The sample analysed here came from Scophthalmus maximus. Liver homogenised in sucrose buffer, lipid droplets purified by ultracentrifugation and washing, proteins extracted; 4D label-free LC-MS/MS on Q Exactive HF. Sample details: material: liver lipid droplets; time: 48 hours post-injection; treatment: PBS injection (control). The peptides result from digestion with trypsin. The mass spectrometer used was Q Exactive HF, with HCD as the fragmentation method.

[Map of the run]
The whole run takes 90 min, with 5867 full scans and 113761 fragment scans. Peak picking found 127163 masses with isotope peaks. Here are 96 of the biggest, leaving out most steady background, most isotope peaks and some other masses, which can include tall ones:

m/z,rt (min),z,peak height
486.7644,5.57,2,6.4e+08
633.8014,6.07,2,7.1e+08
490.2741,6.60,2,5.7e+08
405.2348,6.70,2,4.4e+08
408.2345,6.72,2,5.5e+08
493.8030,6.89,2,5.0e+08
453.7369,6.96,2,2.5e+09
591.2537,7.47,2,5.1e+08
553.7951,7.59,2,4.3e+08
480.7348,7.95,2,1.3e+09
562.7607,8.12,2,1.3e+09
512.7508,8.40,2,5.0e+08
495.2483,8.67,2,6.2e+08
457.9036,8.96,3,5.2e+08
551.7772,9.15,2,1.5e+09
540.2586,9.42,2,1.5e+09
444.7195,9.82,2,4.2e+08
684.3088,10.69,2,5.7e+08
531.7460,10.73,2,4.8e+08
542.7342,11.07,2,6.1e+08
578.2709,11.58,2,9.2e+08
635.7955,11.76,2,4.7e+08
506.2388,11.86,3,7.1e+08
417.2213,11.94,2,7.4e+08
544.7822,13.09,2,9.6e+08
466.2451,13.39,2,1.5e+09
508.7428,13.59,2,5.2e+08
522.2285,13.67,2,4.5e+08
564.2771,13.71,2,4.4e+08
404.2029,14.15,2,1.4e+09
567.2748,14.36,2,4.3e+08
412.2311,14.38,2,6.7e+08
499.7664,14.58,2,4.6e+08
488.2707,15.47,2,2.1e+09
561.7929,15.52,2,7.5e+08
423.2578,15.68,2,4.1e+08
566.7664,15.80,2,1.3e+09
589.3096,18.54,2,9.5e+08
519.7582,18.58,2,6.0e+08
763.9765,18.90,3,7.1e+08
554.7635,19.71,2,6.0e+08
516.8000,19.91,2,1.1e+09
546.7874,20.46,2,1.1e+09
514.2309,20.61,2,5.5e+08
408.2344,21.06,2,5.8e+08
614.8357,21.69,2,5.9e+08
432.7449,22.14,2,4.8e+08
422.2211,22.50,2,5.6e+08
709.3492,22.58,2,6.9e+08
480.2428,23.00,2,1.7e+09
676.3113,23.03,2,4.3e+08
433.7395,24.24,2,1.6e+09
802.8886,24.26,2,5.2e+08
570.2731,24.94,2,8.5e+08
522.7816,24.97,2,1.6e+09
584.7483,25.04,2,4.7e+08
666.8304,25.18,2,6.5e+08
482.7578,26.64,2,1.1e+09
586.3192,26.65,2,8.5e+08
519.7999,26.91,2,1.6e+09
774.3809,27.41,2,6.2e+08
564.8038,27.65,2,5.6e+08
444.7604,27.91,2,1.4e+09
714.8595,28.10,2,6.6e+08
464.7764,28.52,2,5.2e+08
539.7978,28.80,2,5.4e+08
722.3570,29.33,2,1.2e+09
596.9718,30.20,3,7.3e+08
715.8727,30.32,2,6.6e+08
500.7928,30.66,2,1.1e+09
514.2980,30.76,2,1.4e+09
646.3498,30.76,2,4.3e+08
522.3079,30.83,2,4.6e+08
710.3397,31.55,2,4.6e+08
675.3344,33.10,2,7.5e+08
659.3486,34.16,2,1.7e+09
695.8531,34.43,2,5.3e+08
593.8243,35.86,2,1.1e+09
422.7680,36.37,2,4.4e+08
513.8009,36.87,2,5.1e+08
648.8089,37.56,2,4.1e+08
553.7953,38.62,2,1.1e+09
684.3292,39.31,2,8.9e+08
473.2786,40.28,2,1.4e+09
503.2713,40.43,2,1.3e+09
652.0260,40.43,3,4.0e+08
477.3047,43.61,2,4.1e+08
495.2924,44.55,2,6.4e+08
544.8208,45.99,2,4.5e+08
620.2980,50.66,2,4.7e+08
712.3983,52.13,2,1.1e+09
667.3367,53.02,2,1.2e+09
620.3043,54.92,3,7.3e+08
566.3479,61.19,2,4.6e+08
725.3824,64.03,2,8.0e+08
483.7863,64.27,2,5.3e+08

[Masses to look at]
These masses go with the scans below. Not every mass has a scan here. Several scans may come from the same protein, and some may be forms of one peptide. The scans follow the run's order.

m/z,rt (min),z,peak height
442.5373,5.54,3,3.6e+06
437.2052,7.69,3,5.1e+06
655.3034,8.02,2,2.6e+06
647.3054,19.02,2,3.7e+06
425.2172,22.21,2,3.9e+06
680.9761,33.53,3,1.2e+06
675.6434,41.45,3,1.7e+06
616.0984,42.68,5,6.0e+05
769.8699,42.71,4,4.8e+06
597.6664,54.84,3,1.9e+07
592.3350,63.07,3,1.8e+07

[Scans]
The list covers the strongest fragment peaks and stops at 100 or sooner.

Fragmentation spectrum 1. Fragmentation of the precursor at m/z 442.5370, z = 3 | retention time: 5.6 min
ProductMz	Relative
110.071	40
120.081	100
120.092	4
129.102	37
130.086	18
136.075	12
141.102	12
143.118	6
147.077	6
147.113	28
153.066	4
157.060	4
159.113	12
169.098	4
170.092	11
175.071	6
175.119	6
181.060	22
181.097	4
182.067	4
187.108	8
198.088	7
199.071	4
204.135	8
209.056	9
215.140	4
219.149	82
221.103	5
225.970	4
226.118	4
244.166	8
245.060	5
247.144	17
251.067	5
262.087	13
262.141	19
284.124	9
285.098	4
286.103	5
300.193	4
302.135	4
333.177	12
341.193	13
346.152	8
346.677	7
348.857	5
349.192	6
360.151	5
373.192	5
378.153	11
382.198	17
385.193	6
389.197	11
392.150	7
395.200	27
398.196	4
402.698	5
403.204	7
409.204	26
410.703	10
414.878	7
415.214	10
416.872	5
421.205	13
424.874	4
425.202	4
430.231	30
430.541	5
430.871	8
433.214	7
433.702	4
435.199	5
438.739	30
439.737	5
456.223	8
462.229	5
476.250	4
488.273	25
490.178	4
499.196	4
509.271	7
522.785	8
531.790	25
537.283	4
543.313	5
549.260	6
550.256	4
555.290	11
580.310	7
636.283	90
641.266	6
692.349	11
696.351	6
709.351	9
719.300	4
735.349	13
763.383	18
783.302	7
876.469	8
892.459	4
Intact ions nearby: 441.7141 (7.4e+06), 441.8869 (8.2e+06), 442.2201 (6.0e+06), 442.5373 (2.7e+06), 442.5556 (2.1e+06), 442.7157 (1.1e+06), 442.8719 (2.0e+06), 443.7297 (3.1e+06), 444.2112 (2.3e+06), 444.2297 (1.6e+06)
Peptide call: M[+15.9949]HVDM[+15.9949]HLPADK, 90%
Source protein: alpha-glucosidase (si, A0A8D3C296)
Ions assigned:
147.113	y1 +K
262.141	y2 +D
333.177	y3 +A
430.231	y4 +P
543.313	y5 +L
285.098	b2 +M[+15.9949]H
499.196	b4 +VD
783.302	b6 +M[+15.9949]H
392.150	b6(2+)
129.102	y1-H2O
130.086	y1-NH3
221.103	b2-CH4SO
435.199	b4-CH4SO
421.205	prec-CH4SO(3+)
110.071	Imm-H

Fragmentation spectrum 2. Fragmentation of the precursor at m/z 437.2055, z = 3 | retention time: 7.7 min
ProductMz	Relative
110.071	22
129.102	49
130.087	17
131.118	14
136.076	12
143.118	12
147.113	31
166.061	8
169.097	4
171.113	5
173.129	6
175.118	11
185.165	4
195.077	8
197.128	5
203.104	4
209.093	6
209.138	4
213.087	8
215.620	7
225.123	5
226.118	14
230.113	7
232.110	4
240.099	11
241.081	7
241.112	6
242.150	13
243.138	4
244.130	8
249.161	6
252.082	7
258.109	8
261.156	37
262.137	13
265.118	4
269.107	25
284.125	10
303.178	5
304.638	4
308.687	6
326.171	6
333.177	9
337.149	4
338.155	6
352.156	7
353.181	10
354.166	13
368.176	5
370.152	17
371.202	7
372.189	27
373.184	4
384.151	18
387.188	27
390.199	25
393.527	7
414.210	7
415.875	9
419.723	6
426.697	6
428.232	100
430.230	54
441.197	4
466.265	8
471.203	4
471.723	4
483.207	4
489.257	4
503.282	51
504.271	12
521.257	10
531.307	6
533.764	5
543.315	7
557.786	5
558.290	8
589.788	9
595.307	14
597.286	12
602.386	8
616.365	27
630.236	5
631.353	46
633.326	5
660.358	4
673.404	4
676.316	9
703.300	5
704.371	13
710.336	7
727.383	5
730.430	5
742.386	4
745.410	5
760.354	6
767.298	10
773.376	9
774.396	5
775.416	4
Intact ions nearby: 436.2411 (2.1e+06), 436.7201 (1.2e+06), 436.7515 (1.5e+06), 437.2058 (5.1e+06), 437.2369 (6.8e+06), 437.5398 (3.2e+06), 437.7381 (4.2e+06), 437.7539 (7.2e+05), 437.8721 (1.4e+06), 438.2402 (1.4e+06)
Against scan 1, the neutral mass is about 15.99 Da lighter. Recurring here: that scan's y1, y2, y3, y4 and y5. Moved by the same mass, divided by the ion's charge: scan 1's b2 to 269.107, b4 to 483.207, b6 to 767.298, b6(2+) to 384.151.
Peptide call: MHVDM[+15.9949]HLPADK, 99%
Source protein: alpha-glucosidase (si, A0A8D3C296)
Ions assigned:
147.113	y1 +K
262.137	y2 +D
333.177	y3 +A
430.230	y4 +P
215.620	y4(2+)
543.315	y5 +L
414.210	y7(2+) +M[+15.9949]H
471.723	y8(2+) +D
521.257	y9(2+) +V
589.788	y10(2+) +H
393.527	y10(3+)
269.107	b2 +MH
368.176	b3 +V
483.207	b4 +D
630.236	b5 +M[+15.9949]
767.298	b6 +H
384.151	b6(2+)
129.102	y1-H2O
130.087	y1-NH3
244.130	y2-H2O
489.257	y9-CH4SO(2+)
557.786	y10-CH4SO(2+)
703.300	b6-CH4SO
241.112	a2
415.875	prec-CH4SO(3+)
284.125	internal PAD
110.071	Imm-H

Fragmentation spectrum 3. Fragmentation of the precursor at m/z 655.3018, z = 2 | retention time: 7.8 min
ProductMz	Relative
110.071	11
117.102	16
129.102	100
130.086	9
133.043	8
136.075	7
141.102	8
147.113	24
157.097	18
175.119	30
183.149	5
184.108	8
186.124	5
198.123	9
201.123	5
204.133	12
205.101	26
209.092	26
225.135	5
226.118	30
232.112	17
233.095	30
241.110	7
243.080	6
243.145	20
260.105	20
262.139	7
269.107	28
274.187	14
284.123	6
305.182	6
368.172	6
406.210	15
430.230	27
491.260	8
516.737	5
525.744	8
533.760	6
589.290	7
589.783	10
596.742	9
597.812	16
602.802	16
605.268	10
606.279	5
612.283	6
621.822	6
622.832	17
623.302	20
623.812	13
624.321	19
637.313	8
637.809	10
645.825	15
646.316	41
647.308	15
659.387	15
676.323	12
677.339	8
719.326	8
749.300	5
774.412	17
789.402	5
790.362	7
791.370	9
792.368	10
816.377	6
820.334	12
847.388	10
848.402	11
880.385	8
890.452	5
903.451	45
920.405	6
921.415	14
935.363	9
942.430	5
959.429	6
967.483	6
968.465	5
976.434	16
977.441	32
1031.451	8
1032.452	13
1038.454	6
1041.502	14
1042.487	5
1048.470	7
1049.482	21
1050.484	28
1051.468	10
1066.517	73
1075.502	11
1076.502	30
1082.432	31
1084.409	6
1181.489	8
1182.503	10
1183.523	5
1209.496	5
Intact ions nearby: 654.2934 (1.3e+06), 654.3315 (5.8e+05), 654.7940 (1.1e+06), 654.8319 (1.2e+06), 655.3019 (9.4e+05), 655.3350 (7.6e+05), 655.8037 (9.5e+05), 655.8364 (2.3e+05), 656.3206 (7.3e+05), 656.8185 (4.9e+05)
Same neutral mass as scan 2, at another charge and at about the same time. The peaks in common include scan 2's b2, b3, y1, y2, y4 and y10(2+).
Peptide call: MHVDM[+15.9949]HLPADK, 70%
Source protein: alpha-glucosidase (si, A0A8D3C296), if the peptide is right
Ions assigned:
147.113	y1 +K
262.139	y2 +D
430.230	y4 +PA
942.430	y8
1041.502	y9 +V
589.783	y10(2+) +H
269.107	b2 +MH
368.172	b3 +V
880.385	b7
977.441	b8 +P
1048.470	b9 +A
129.102	y1-H2O
130.086	y1-NH3
816.377	b7-CH4SO
959.429	b8-H2O
241.110	a2
623.302	prec-CH4SO(2+)
110.071	Imm-H

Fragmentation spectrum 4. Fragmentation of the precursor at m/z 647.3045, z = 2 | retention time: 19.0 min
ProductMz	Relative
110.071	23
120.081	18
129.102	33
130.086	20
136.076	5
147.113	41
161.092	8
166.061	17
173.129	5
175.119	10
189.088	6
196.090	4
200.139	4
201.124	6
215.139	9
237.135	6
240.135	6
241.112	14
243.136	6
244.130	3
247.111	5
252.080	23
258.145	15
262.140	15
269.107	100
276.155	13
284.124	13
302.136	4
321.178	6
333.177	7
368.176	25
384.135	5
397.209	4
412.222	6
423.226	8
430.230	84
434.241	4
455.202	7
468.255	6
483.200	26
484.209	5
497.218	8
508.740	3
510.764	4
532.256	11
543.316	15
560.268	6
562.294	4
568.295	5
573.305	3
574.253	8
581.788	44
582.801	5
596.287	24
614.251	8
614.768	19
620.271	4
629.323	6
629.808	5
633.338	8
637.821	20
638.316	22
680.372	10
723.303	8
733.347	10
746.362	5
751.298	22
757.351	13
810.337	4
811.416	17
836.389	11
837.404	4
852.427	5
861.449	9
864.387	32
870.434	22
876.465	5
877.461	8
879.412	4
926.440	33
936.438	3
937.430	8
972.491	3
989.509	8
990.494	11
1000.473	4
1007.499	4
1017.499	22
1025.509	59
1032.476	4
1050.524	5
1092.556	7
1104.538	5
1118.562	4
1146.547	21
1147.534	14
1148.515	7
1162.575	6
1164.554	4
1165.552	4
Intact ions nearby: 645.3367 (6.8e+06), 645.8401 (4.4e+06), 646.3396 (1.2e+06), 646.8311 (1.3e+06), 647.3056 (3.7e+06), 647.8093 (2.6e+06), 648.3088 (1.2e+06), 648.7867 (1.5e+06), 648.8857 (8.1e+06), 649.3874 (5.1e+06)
Relative to scan 2, this peptide measures about 16.00 Da lighter. The peaks in common include scan 2's b2, b3, b4, y1, y2, y3, y4 and y5. Moved by the same mass, divided by the ion's charge: that scan's b6 to 751.298, y10(2+) to 581.788.
Peptide call: MHVDMHLPADK, 90%
Source protein: alpha-glucosidase (si, A0A8D3C296)
Ions assigned:
147.113	y1 +K
262.140	y2 +D
333.177	y3 +A
430.230	y4 +P
543.316	y5 +L
680.372	y6 +H
811.416	y7 +M
926.440	y8 +D
1025.509	y9 +V
1162.575	y10 +H
581.788	y10(2+)
269.107	b2 +MH
368.176	b3 +V
483.200	b4 +D
751.298	b6 +MH
864.387	b7 +L
1032.476	b9 +PA
574.253	b10(2+) +D
129.102	y1-H2O
130.086	y1-NH3
244.130	y2-H2O
412.222	y4-H2O
397.209	y7-H2O(2+)
1007.499	y9-H2O
241.112	a2
723.303	a6
836.389	a7
237.135	internal HV
284.124	internal PAD
384.135	internal DMH
497.218	internal DMHL
110.071	Imm-H

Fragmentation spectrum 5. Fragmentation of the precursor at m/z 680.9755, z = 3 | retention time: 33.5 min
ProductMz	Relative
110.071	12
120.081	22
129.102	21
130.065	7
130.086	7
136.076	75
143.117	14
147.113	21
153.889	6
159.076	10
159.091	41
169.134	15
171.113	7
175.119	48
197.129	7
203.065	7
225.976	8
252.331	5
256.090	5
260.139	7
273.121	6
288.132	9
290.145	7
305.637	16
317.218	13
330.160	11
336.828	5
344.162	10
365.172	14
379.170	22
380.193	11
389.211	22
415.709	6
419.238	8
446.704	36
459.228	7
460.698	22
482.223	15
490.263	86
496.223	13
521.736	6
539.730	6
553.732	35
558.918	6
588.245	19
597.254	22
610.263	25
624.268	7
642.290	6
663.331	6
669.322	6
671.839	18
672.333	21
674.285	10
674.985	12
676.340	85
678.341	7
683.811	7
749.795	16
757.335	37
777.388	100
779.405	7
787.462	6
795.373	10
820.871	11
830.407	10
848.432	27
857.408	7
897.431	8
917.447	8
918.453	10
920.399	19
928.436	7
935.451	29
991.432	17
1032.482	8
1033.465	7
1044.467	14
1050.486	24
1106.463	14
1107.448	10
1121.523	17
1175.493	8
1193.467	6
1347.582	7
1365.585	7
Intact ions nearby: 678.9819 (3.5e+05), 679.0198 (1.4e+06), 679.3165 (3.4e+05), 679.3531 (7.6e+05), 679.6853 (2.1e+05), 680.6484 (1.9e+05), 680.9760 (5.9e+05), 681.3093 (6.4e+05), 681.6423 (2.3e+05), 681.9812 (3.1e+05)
Peptide call: PVM[+15.9949]HEFYADSATWTVDR, 98%
Source protein: alpha-glucosidase (si, A0A8D3C296)
Ions assigned:
175.119	y1 +R
290.145	y2 +D
389.211	y3 +V
490.263	y4 +T
676.340	y5 +W
777.388	y6 +T
848.432	y7 +A
935.451	y8 +S
1050.486	y9 +D
1121.523	y10 +A
197.129	b2 +PV
344.162	b3 +M[+15.9949]
610.263	b5 +HE
305.637	b5(2+)
757.335	b6 +F
379.170	b6(2+)
920.399	b7 +Y
460.698	b7(2+)
991.432	b8 +A
496.223	b8(2+)
1106.463	b9 +D
553.732	b9(2+)
597.254	b10(2+) +S
1365.585	b12 +AT
273.121	y2-NH3
330.160	y5-NH3(2+)
380.193	y6-H2O(2+)
830.407	y7-H2O
415.709	y7-H2O(2+)
917.447	y8-H2O
459.228	y8-H2O(2+)
1032.482	y9-H2O
1033.465	y9-NH3
1175.493	b10-H2O
588.245	b10-H2O(2+)
1347.582	b12-H2O
674.285	b12-H2O(2+)
169.134	a2
159.076	internal SA
203.065	internal DS
260.139	internal TW-CO
288.132	internal TW
110.071	Imm-H
120.081	Imm-F
136.076	Imm-Y
159.091	Imm-W

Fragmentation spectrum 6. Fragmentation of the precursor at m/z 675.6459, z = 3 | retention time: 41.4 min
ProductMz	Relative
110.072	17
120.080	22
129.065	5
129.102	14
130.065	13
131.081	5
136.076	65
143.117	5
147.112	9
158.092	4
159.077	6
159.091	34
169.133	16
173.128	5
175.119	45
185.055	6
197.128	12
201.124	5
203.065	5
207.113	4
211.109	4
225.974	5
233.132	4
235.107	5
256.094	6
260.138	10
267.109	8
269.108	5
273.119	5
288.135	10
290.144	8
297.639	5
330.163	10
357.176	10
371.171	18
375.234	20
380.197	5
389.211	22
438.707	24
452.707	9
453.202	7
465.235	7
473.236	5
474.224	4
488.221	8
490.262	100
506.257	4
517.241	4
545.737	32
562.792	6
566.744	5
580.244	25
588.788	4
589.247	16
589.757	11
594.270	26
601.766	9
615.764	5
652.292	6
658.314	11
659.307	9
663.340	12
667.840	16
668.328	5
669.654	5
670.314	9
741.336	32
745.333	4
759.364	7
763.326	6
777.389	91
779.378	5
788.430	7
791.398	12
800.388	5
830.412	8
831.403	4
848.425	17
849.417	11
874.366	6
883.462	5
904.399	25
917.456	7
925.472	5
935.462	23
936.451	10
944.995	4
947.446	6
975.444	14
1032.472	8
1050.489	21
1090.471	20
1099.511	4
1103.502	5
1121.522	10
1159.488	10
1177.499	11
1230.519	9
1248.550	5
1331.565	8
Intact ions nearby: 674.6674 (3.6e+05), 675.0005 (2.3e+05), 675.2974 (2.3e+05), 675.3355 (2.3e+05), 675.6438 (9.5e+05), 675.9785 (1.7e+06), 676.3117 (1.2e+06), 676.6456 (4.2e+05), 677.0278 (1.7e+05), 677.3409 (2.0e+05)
Against scan 5, this peptide measures about 15.99 Da lighter. Recurring here: that scan's y2, y3, y4, y6, y7, y8, y9 and y10. Shifted by that mass, divided by the ion's charge: scan 5's b5 to 594.270, b5(2+) to 297.639, b6 to 741.336, b6(2+) to 371.171, b7 to 904.399.
Peptide call: PVMHEFYADSATWTVDR, 99%
Source protein: alpha-glucosidase (si, A0A8D3C296)
Ions assigned:
175.119	y1 +R
290.144	y2 +D
389.211	y3 +V
490.262	y4 +T
777.389	y6 +TW
848.425	y7 +A
935.462	y8 +S
1050.489	y9 +D
1121.522	y10 +A
197.128	b2 +PV
465.235	b4 +MH
594.270	b5 +E
297.639	b5(2+)
741.336	b6 +F
371.171	b6(2+)
904.399	b7 +Y
452.707	b7(2+)
975.444	b8 +A
488.221	b8(2+)
1090.471	b9 +D
545.737	b9(2+)
1177.499	b10 +S
589.247	b10(2+)
1248.550	b11 +A
158.092	y1-NH3
273.119	y2-NH3
473.236	y4-NH3
659.307	y5-NH3
330.163	y5-NH3(2+)
759.364	y6-H2O
380.197	y6-H2O(2+)
830.412	y7-H2O
831.403	y7-NH3
917.456	y8-H2O
1032.472	y9-H2O
517.241	y9-NH3(2+)
1103.502	y10-H2O
1159.488	b10-H2O
580.244	b10-H2O(2+)
1230.519	b11-H2O
615.764	b11-H2O(2+)
1331.565	b12-H2O
169.133	a2
947.446	a8
131.081	internal SA-CO
159.077	internal SA
173.128	internal TV-CO
185.055	internal DS-H2O
201.124	internal TV
203.065	internal DS
207.113	internal YA-CO
235.107	internal YA
260.138	internal TW-CO
267.109	internal HE
269.108	internal MH
288.135	internal TW
110.072	Imm-H
120.080	Imm-F
136.076	Imm-Y
159.091	Imm-W

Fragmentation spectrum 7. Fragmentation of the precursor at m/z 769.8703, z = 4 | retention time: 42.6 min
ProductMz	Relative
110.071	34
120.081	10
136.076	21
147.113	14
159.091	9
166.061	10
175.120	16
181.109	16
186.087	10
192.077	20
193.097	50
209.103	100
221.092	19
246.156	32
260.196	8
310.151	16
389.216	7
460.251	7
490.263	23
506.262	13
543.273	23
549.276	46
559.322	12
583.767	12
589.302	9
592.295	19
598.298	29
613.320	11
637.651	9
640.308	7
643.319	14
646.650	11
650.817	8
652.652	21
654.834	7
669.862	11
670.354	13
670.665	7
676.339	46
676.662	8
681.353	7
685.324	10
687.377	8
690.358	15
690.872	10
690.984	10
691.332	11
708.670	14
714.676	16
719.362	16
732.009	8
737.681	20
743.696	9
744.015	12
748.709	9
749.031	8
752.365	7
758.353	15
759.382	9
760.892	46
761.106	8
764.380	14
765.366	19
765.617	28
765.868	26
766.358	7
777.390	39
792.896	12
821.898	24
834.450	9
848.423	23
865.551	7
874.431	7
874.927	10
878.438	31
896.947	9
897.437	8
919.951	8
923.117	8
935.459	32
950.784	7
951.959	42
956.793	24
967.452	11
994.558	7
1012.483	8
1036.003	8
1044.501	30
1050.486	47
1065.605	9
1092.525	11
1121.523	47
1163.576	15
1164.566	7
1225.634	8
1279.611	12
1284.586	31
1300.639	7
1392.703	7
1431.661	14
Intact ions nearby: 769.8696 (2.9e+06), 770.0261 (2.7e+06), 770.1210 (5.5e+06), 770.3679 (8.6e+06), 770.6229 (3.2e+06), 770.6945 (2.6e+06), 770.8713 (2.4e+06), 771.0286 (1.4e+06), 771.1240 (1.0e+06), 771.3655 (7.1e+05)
Relative to scan 6, this peptide measures about 1051.54 Da heavier. The peaks in common include that scan's y1, y3, y4, y6, y7, y8, y9 and y10. Moved by the same mass, divided by the ion's charge: that scan's b6(2+) to 896.947 (b16(2+) here).
Peptide call: AHTTGETVVRPVMHEFYADSATWTVDR, 99%
Source protein: alpha-glucosidase (si, A0A8D3C296)
Ions assigned:
175.120	y1 +R
389.216	y3 +VD
490.263	y4 +T
676.339	y5 +W
777.390	y6 +T
848.423	y7 +A
935.459	y8 +S
1050.486	y9 +D
1121.523	y10 +A
1284.586	y11 +Y
1431.661	y12 +F
923.117	y24(3+)
956.793	y25(3+) +T
209.103	b2 +AH
310.151	b3 +T
690.358	b13(2+)
506.262	b14(3+) +H
549.276	b15(3+) +E
896.947	b16(2+) +F
598.298	b16(3+)
652.652	b17(3+) +Y
714.676	b19(3+) +AD
743.696	b20(3+) +S
759.382	y6-H2O
878.438	b9-H2O
681.353	b13-H2O(2+)
181.109	a2
765.366	prec-H2O(4+)
765.617	prec-NH3(4+)
110.071	Imm-H
120.081	Imm-F
136.076	Imm-Y
159.091	Imm-W
765.868	prec-NH3(4+) 13C

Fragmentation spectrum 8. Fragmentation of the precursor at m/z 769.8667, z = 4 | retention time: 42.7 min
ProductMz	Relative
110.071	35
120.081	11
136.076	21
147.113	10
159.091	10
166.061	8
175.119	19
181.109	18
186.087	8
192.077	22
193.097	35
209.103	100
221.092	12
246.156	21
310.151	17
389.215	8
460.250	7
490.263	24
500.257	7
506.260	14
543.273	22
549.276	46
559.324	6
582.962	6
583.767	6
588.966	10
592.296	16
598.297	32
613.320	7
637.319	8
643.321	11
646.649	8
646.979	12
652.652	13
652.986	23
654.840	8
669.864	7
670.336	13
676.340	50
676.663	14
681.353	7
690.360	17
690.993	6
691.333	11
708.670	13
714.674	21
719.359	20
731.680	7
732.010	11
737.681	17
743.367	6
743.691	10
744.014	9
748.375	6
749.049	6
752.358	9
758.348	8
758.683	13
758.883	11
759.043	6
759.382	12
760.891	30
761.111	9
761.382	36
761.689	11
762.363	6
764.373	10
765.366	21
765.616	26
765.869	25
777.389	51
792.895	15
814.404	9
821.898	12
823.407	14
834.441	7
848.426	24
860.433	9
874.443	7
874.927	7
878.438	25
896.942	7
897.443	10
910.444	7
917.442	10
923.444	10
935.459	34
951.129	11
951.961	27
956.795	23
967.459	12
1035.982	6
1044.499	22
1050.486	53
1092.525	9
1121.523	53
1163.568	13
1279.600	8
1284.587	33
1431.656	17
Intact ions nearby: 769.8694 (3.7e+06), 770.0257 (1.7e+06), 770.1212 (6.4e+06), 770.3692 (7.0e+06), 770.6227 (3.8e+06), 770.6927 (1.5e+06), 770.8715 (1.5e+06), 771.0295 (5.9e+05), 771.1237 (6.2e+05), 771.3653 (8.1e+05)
The same precursor as scan 7 and at about the same time. Shared peaks include that scan's y6, y7, y8, y9, y10, y11, y12 and y25(3+).
Peptide call: AHTTGETVVRPVMHEFYADSATWTVDR, 99%
Source protein: alpha-glucosidase (si, A0A8D3C296)
Ions assigned:
175.119	y1 +R
389.215	y3 +VD
490.263	y4 +T
676.340	y5 +W
777.389	y6 +T
848.426	y7 +A
935.459	y8 +S
1050.486	y9 +D
1121.523	y10 +A
1284.587	y11 +Y
1431.656	y12 +F
956.795	y25(3+)
209.103	b2 +AH
310.151	b3 +T
690.360	b13(2+)
758.883	b14(2+) +H
506.260	b14(3+)
823.407	b15(2+) +E
549.276	b15(3+)
896.942	b16(2+) +F
598.297	b16(3+)
652.652	b17(3+) +Y
714.674	b19(3+) +AD
743.691	b20(3+) +S
759.382	y6-H2O
917.442	y8-H2O
878.438	b9-H2O
681.353	b13-H2O(2+)
814.404	b15-H2O(2+)
181.109	a2
765.366	prec-H2O(4+)
765.616	prec-NH3(4+)
110.071	Imm-H
120.081	Imm-F
136.076	Imm-Y
159.091	Imm-W
652.986	b17(3+) 13C
765.869	prec-NH3(4+) 13C
897.443	b16(2+) 13C

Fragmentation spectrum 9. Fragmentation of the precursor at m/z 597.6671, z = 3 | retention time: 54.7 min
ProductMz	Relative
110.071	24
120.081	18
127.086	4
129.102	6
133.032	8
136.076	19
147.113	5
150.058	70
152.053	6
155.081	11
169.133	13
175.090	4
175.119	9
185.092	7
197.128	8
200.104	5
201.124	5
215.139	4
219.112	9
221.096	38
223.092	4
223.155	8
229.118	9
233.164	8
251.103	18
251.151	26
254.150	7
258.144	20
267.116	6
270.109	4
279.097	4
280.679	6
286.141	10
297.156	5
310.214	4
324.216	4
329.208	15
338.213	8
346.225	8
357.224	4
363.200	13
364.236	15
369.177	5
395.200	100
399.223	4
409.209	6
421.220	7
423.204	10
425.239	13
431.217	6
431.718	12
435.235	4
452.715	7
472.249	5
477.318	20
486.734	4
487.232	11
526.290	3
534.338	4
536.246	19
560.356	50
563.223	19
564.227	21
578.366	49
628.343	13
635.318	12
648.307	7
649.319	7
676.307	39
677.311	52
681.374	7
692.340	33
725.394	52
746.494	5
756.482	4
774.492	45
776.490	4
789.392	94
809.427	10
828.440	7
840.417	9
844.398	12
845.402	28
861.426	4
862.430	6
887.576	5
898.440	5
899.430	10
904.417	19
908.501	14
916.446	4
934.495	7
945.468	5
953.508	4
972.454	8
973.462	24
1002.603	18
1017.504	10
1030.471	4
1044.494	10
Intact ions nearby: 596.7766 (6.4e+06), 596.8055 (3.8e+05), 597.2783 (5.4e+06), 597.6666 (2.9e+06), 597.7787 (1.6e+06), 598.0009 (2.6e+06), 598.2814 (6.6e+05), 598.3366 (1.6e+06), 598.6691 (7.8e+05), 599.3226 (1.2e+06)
Peptide call: HLLITPVLDPGVDM[+15.9949]VR, 99%
Source protein: alpha-glucosidase (si, A0A8D3C296)
Ions assigned:
175.119	y1 +R
421.220	y3 +M[+15.9949]V
536.246	y4 +D
635.318	y5 +V
692.340	y6 +G
789.392	y7 +P
395.200	y7(2+)
904.417	y8 +D
452.715	y8(2+)
1017.504	y9 +L
251.151	b2 +HL
364.236	b3 +L
477.318	b4 +I
578.366	b5 +T
338.213	b6(2+) +P
774.492	b7 +V
887.576	b8 +L
1002.603	b9 +D
357.224	y3-CH4SO
472.249	y4-CH4SO
628.343	y6-CH4SO
725.394	y7-CH4SO
363.200	y7-CH4SO(2+)
840.417	y8-CH4SO
953.508	y9-CH4SO
649.319	y12-NH3(2+)
346.225	b3-H2O
560.356	b5-H2O
280.679	b5-H2O(2+)
329.208	b6-H2O(2+)
756.482	b7-H2O
223.155	a2
746.494	a7
127.086	internal PG-CO
155.081	internal PG
169.133	internal PV-CO
197.128	internal PV
201.124	internal LD-CO
215.139	internal IT
229.118	internal LD
254.150	internal PGV
270.109	internal DPG
310.214	internal PVL
369.177	internal DPGV
425.239	internal PVLD
110.071	Imm-H

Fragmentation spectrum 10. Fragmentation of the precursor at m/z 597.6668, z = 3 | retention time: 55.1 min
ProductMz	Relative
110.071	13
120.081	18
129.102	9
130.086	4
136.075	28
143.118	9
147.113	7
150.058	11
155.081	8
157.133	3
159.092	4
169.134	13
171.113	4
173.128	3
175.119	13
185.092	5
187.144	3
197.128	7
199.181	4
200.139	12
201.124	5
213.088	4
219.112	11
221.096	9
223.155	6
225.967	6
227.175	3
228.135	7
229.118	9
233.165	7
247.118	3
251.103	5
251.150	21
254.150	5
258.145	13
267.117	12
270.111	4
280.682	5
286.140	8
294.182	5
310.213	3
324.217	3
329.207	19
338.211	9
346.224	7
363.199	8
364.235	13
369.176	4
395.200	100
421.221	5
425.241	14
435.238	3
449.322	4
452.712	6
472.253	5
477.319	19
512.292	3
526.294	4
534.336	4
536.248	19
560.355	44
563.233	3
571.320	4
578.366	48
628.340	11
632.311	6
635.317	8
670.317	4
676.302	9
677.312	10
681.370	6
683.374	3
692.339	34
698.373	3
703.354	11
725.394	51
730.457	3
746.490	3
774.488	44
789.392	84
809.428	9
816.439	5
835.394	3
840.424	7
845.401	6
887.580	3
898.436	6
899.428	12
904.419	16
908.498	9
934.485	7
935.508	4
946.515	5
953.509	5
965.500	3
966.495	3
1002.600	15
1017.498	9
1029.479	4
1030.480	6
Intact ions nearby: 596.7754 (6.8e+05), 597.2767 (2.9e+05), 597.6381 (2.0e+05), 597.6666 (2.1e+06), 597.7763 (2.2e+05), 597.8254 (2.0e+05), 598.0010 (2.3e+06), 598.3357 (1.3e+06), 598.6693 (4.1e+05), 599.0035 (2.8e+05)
Same precursor as scan 9 and at about the same time. The peaks in common include that scan's y4, y5, y6, y7, y7(2+), y8, y8(2+) and y9.
Peptide call: HLLITPVLDPGVDM[+15.9949]VR, 99%
Source protein: alpha-glucosidase (si, A0A8D3C296)
Ions assigned:
175.119	y1 +R
421.221	y3 +M[+15.9949]V
536.248	y4 +D
635.317	y5 +V
692.339	y6 +G
789.392	y7 +P
395.200	y7(2+)
904.419	y8 +D
452.712	y8(2+)
1017.498	y9 +L
251.150	b2 +HL
364.235	b3 +L
477.319	b4 +I
578.366	b5 +T
338.211	b6(2+) +P
774.488	b7 +V
887.580	b8 +L
1002.600	b9 +D
472.253	y4-CH4SO
571.320	y5-CH4SO
628.340	y6-CH4SO
725.394	y7-CH4SO
363.199	y7-CH4SO(2+)
840.424	y8-CH4SO
953.509	y9-CH4SO
346.224	b3-H2O
560.355	b5-H2O
280.682	b5-H2O(2+)
329.207	b6-H2O(2+)
223.155	a2
449.322	a4
746.490	a7
155.081	internal PG
169.134	internal PV-CO
185.092	internal DP-CO
197.128	internal PV
199.181	internal LL-CO
201.124	internal LD-CO
213.088	internal DP
227.175	internal LL
229.118	internal LD
254.150	internal PGV
270.111	internal DPG
310.213	internal PVL
369.176	internal DPGV
425.241	internal PVLD
110.071	Imm-H

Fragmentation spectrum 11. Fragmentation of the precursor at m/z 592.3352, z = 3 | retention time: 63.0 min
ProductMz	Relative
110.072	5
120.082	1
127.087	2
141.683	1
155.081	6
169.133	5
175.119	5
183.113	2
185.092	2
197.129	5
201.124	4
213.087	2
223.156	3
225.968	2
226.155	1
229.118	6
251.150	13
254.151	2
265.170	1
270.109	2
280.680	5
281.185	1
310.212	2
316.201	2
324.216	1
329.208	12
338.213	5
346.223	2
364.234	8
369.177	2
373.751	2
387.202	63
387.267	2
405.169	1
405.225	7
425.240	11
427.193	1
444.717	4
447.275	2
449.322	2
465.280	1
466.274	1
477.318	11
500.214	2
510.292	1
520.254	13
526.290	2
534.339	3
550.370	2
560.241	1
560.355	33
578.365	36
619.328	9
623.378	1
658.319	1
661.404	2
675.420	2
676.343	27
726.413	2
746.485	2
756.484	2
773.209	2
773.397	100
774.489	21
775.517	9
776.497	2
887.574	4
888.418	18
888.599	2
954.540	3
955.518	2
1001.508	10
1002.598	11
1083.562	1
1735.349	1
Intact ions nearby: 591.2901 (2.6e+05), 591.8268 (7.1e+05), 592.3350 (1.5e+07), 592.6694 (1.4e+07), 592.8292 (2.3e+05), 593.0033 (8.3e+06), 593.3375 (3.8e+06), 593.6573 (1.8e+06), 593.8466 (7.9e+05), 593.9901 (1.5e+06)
Against scan 10, this peptide measures about 15.99 Da lighter. Shared peaks include that scan's b3, b4, b5, b6(2+), b7, b8, b9 and y1. Shifted by that mass: that scan's y3 to 405.225, y4 to 520.254, y5 to 619.328, y6 to 676.343, y7 to 773.397.
Peptide call: HLLITPVLDPGVDMVR, 99%
Source protein: alpha-glucosidase (si, A0A8D3C296)
Ions assigned:
175.119	y1 +R
405.225	y3 +MV
520.254	y4 +D
619.328	y5 +V
676.343	y6 +G
773.397	y7 +P
387.202	y7(2+)
888.418	y8 +D
444.717	y8(2+)
1001.508	y9 +L
251.150	b2 +HL
364.234	b3 +L
477.318	b4 +I
578.365	b5 +T
675.420	b6 +P
338.213	b6(2+)
774.489	b7 +V
887.574	b8 +L
1002.598	b9 +D
346.223	b3-H2O
560.355	b5-H2O
280.680	b5-H2O(2+)
329.208	b6-H2O(2+)
223.156	a2
449.322	a4
550.370	a5
127.087	internal PG-CO
155.081	internal PG
169.133	internal PV-CO
185.092	internal DP-CO
197.129	internal PV
201.124	internal LD-CO
213.087	internal DP
229.118	internal LD
254.151	internal PGV
270.109	internal DPG
310.212	internal PVL
369.177	internal DPGV
425.240	internal PVLD
500.214	internal PGVDM
110.072	Imm-H

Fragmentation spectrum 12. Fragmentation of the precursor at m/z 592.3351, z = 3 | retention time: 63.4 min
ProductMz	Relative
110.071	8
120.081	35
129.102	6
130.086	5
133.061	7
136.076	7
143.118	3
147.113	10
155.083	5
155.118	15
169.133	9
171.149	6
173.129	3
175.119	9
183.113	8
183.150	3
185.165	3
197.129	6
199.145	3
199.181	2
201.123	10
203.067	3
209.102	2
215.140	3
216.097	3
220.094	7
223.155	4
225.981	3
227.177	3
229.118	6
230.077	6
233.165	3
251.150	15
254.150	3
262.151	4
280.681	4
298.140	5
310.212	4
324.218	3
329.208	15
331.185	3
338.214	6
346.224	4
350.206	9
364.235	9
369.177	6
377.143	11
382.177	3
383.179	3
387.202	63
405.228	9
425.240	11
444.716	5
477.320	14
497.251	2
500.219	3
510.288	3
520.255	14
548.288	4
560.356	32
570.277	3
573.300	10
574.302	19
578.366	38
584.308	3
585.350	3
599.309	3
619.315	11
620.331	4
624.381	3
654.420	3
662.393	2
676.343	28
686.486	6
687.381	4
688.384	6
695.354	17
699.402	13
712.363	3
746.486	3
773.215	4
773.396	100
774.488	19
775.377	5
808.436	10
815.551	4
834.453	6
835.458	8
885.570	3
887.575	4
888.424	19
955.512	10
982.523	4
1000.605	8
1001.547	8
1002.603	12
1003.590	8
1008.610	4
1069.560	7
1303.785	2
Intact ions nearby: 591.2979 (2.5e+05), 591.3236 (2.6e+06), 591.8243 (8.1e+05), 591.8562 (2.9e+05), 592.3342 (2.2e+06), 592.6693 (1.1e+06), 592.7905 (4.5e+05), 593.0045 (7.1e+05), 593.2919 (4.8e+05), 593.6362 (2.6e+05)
The same precursor as scan 11 and at about the same time. Shared peaks include scan 11's y1, y3, y4, y6, y7, y7(2+), y8 and y8(2+).
Peptide call: HLLITPVLDPGVDMVR, 99%
Source protein: alpha-glucosidase (si, A0A8D3C296)
Ions assigned:
175.119	y1 +R
405.228	y3 +MV
520.255	y4 +D
676.343	y6 +GV
773.396	y7 +P
387.202	y7(2+)
888.424	y8 +D
444.716	y8(2+)
251.150	b2 +HL
364.235	b3 +L
477.320	b4 +I
578.366	b5 +T
338.214	b6(2+) +P
774.488	b7 +V
887.575	b8 +L
1002.603	b9 +D
346.224	b3-H2O
560.356	b5-H2O
280.681	b5-H2O(2+)
329.208	b6-H2O(2+)
223.155	a2
155.083	internal PG
169.133	internal PV-CO
197.129	internal PV
199.181	internal LL-CO
201.123	internal LD-CO
215.140	internal IT
227.177	internal LL
229.118	internal LD
254.150	internal PGV
310.212	internal PVL
369.177	internal DPGV
425.240	internal PVLD
500.219	internal PGVDM
110.071	Imm-H

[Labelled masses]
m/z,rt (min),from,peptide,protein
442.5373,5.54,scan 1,M[+15.9949]HVDM[+15.9949]HLPADK,alpha-glucosidase (A0A8D3C296)
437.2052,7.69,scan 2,MHVDM[+15.9949]HLPADK,alpha-glucosidase (A0A8D3C296)
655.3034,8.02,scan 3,MHVDM[+15.9949]HLPADK (uncertain),"alpha-glucosidase (A0A8D3C296), if the peptide is right"
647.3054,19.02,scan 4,MHVDMHLPADK,alpha-glucosidase (A0A8D3C296)
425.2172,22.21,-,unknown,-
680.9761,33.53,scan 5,PVM[+15.9949]HEFYADSATWTVDR,alpha-glucosidase (A0A8D3C296)
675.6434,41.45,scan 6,PVMHEFYADSATWTVDR,alpha-glucosidase (A0A8D3C296)
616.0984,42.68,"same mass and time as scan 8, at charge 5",AHTTGETVVRPVMHEFYADSATWTVDR,alpha-glucosidase (A0A8D3C296)
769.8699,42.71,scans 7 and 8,AHTTGETVVRPVMHEFYADSATWTVDR,alpha-glucosidase (A0A8D3C296)
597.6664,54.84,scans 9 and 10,HLLITPVLDPGVDM[+15.9949]VR,alpha-glucosidase (A0A8D3C296)
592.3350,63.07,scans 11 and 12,HLLITPVLDPGVDMVR,alpha-glucosidase (A0A8D3C296)

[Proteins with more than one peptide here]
- Scans 1, 2, 4, 5, 6, 7, 8, 9, 10, 11 and 12: 4 peptides of alpha-glucosidase (si, A0A8D3C296). These scans cover residues 692-718, 725-740 and 762-772 of its 1825 residues. Scan 3 may belong here too.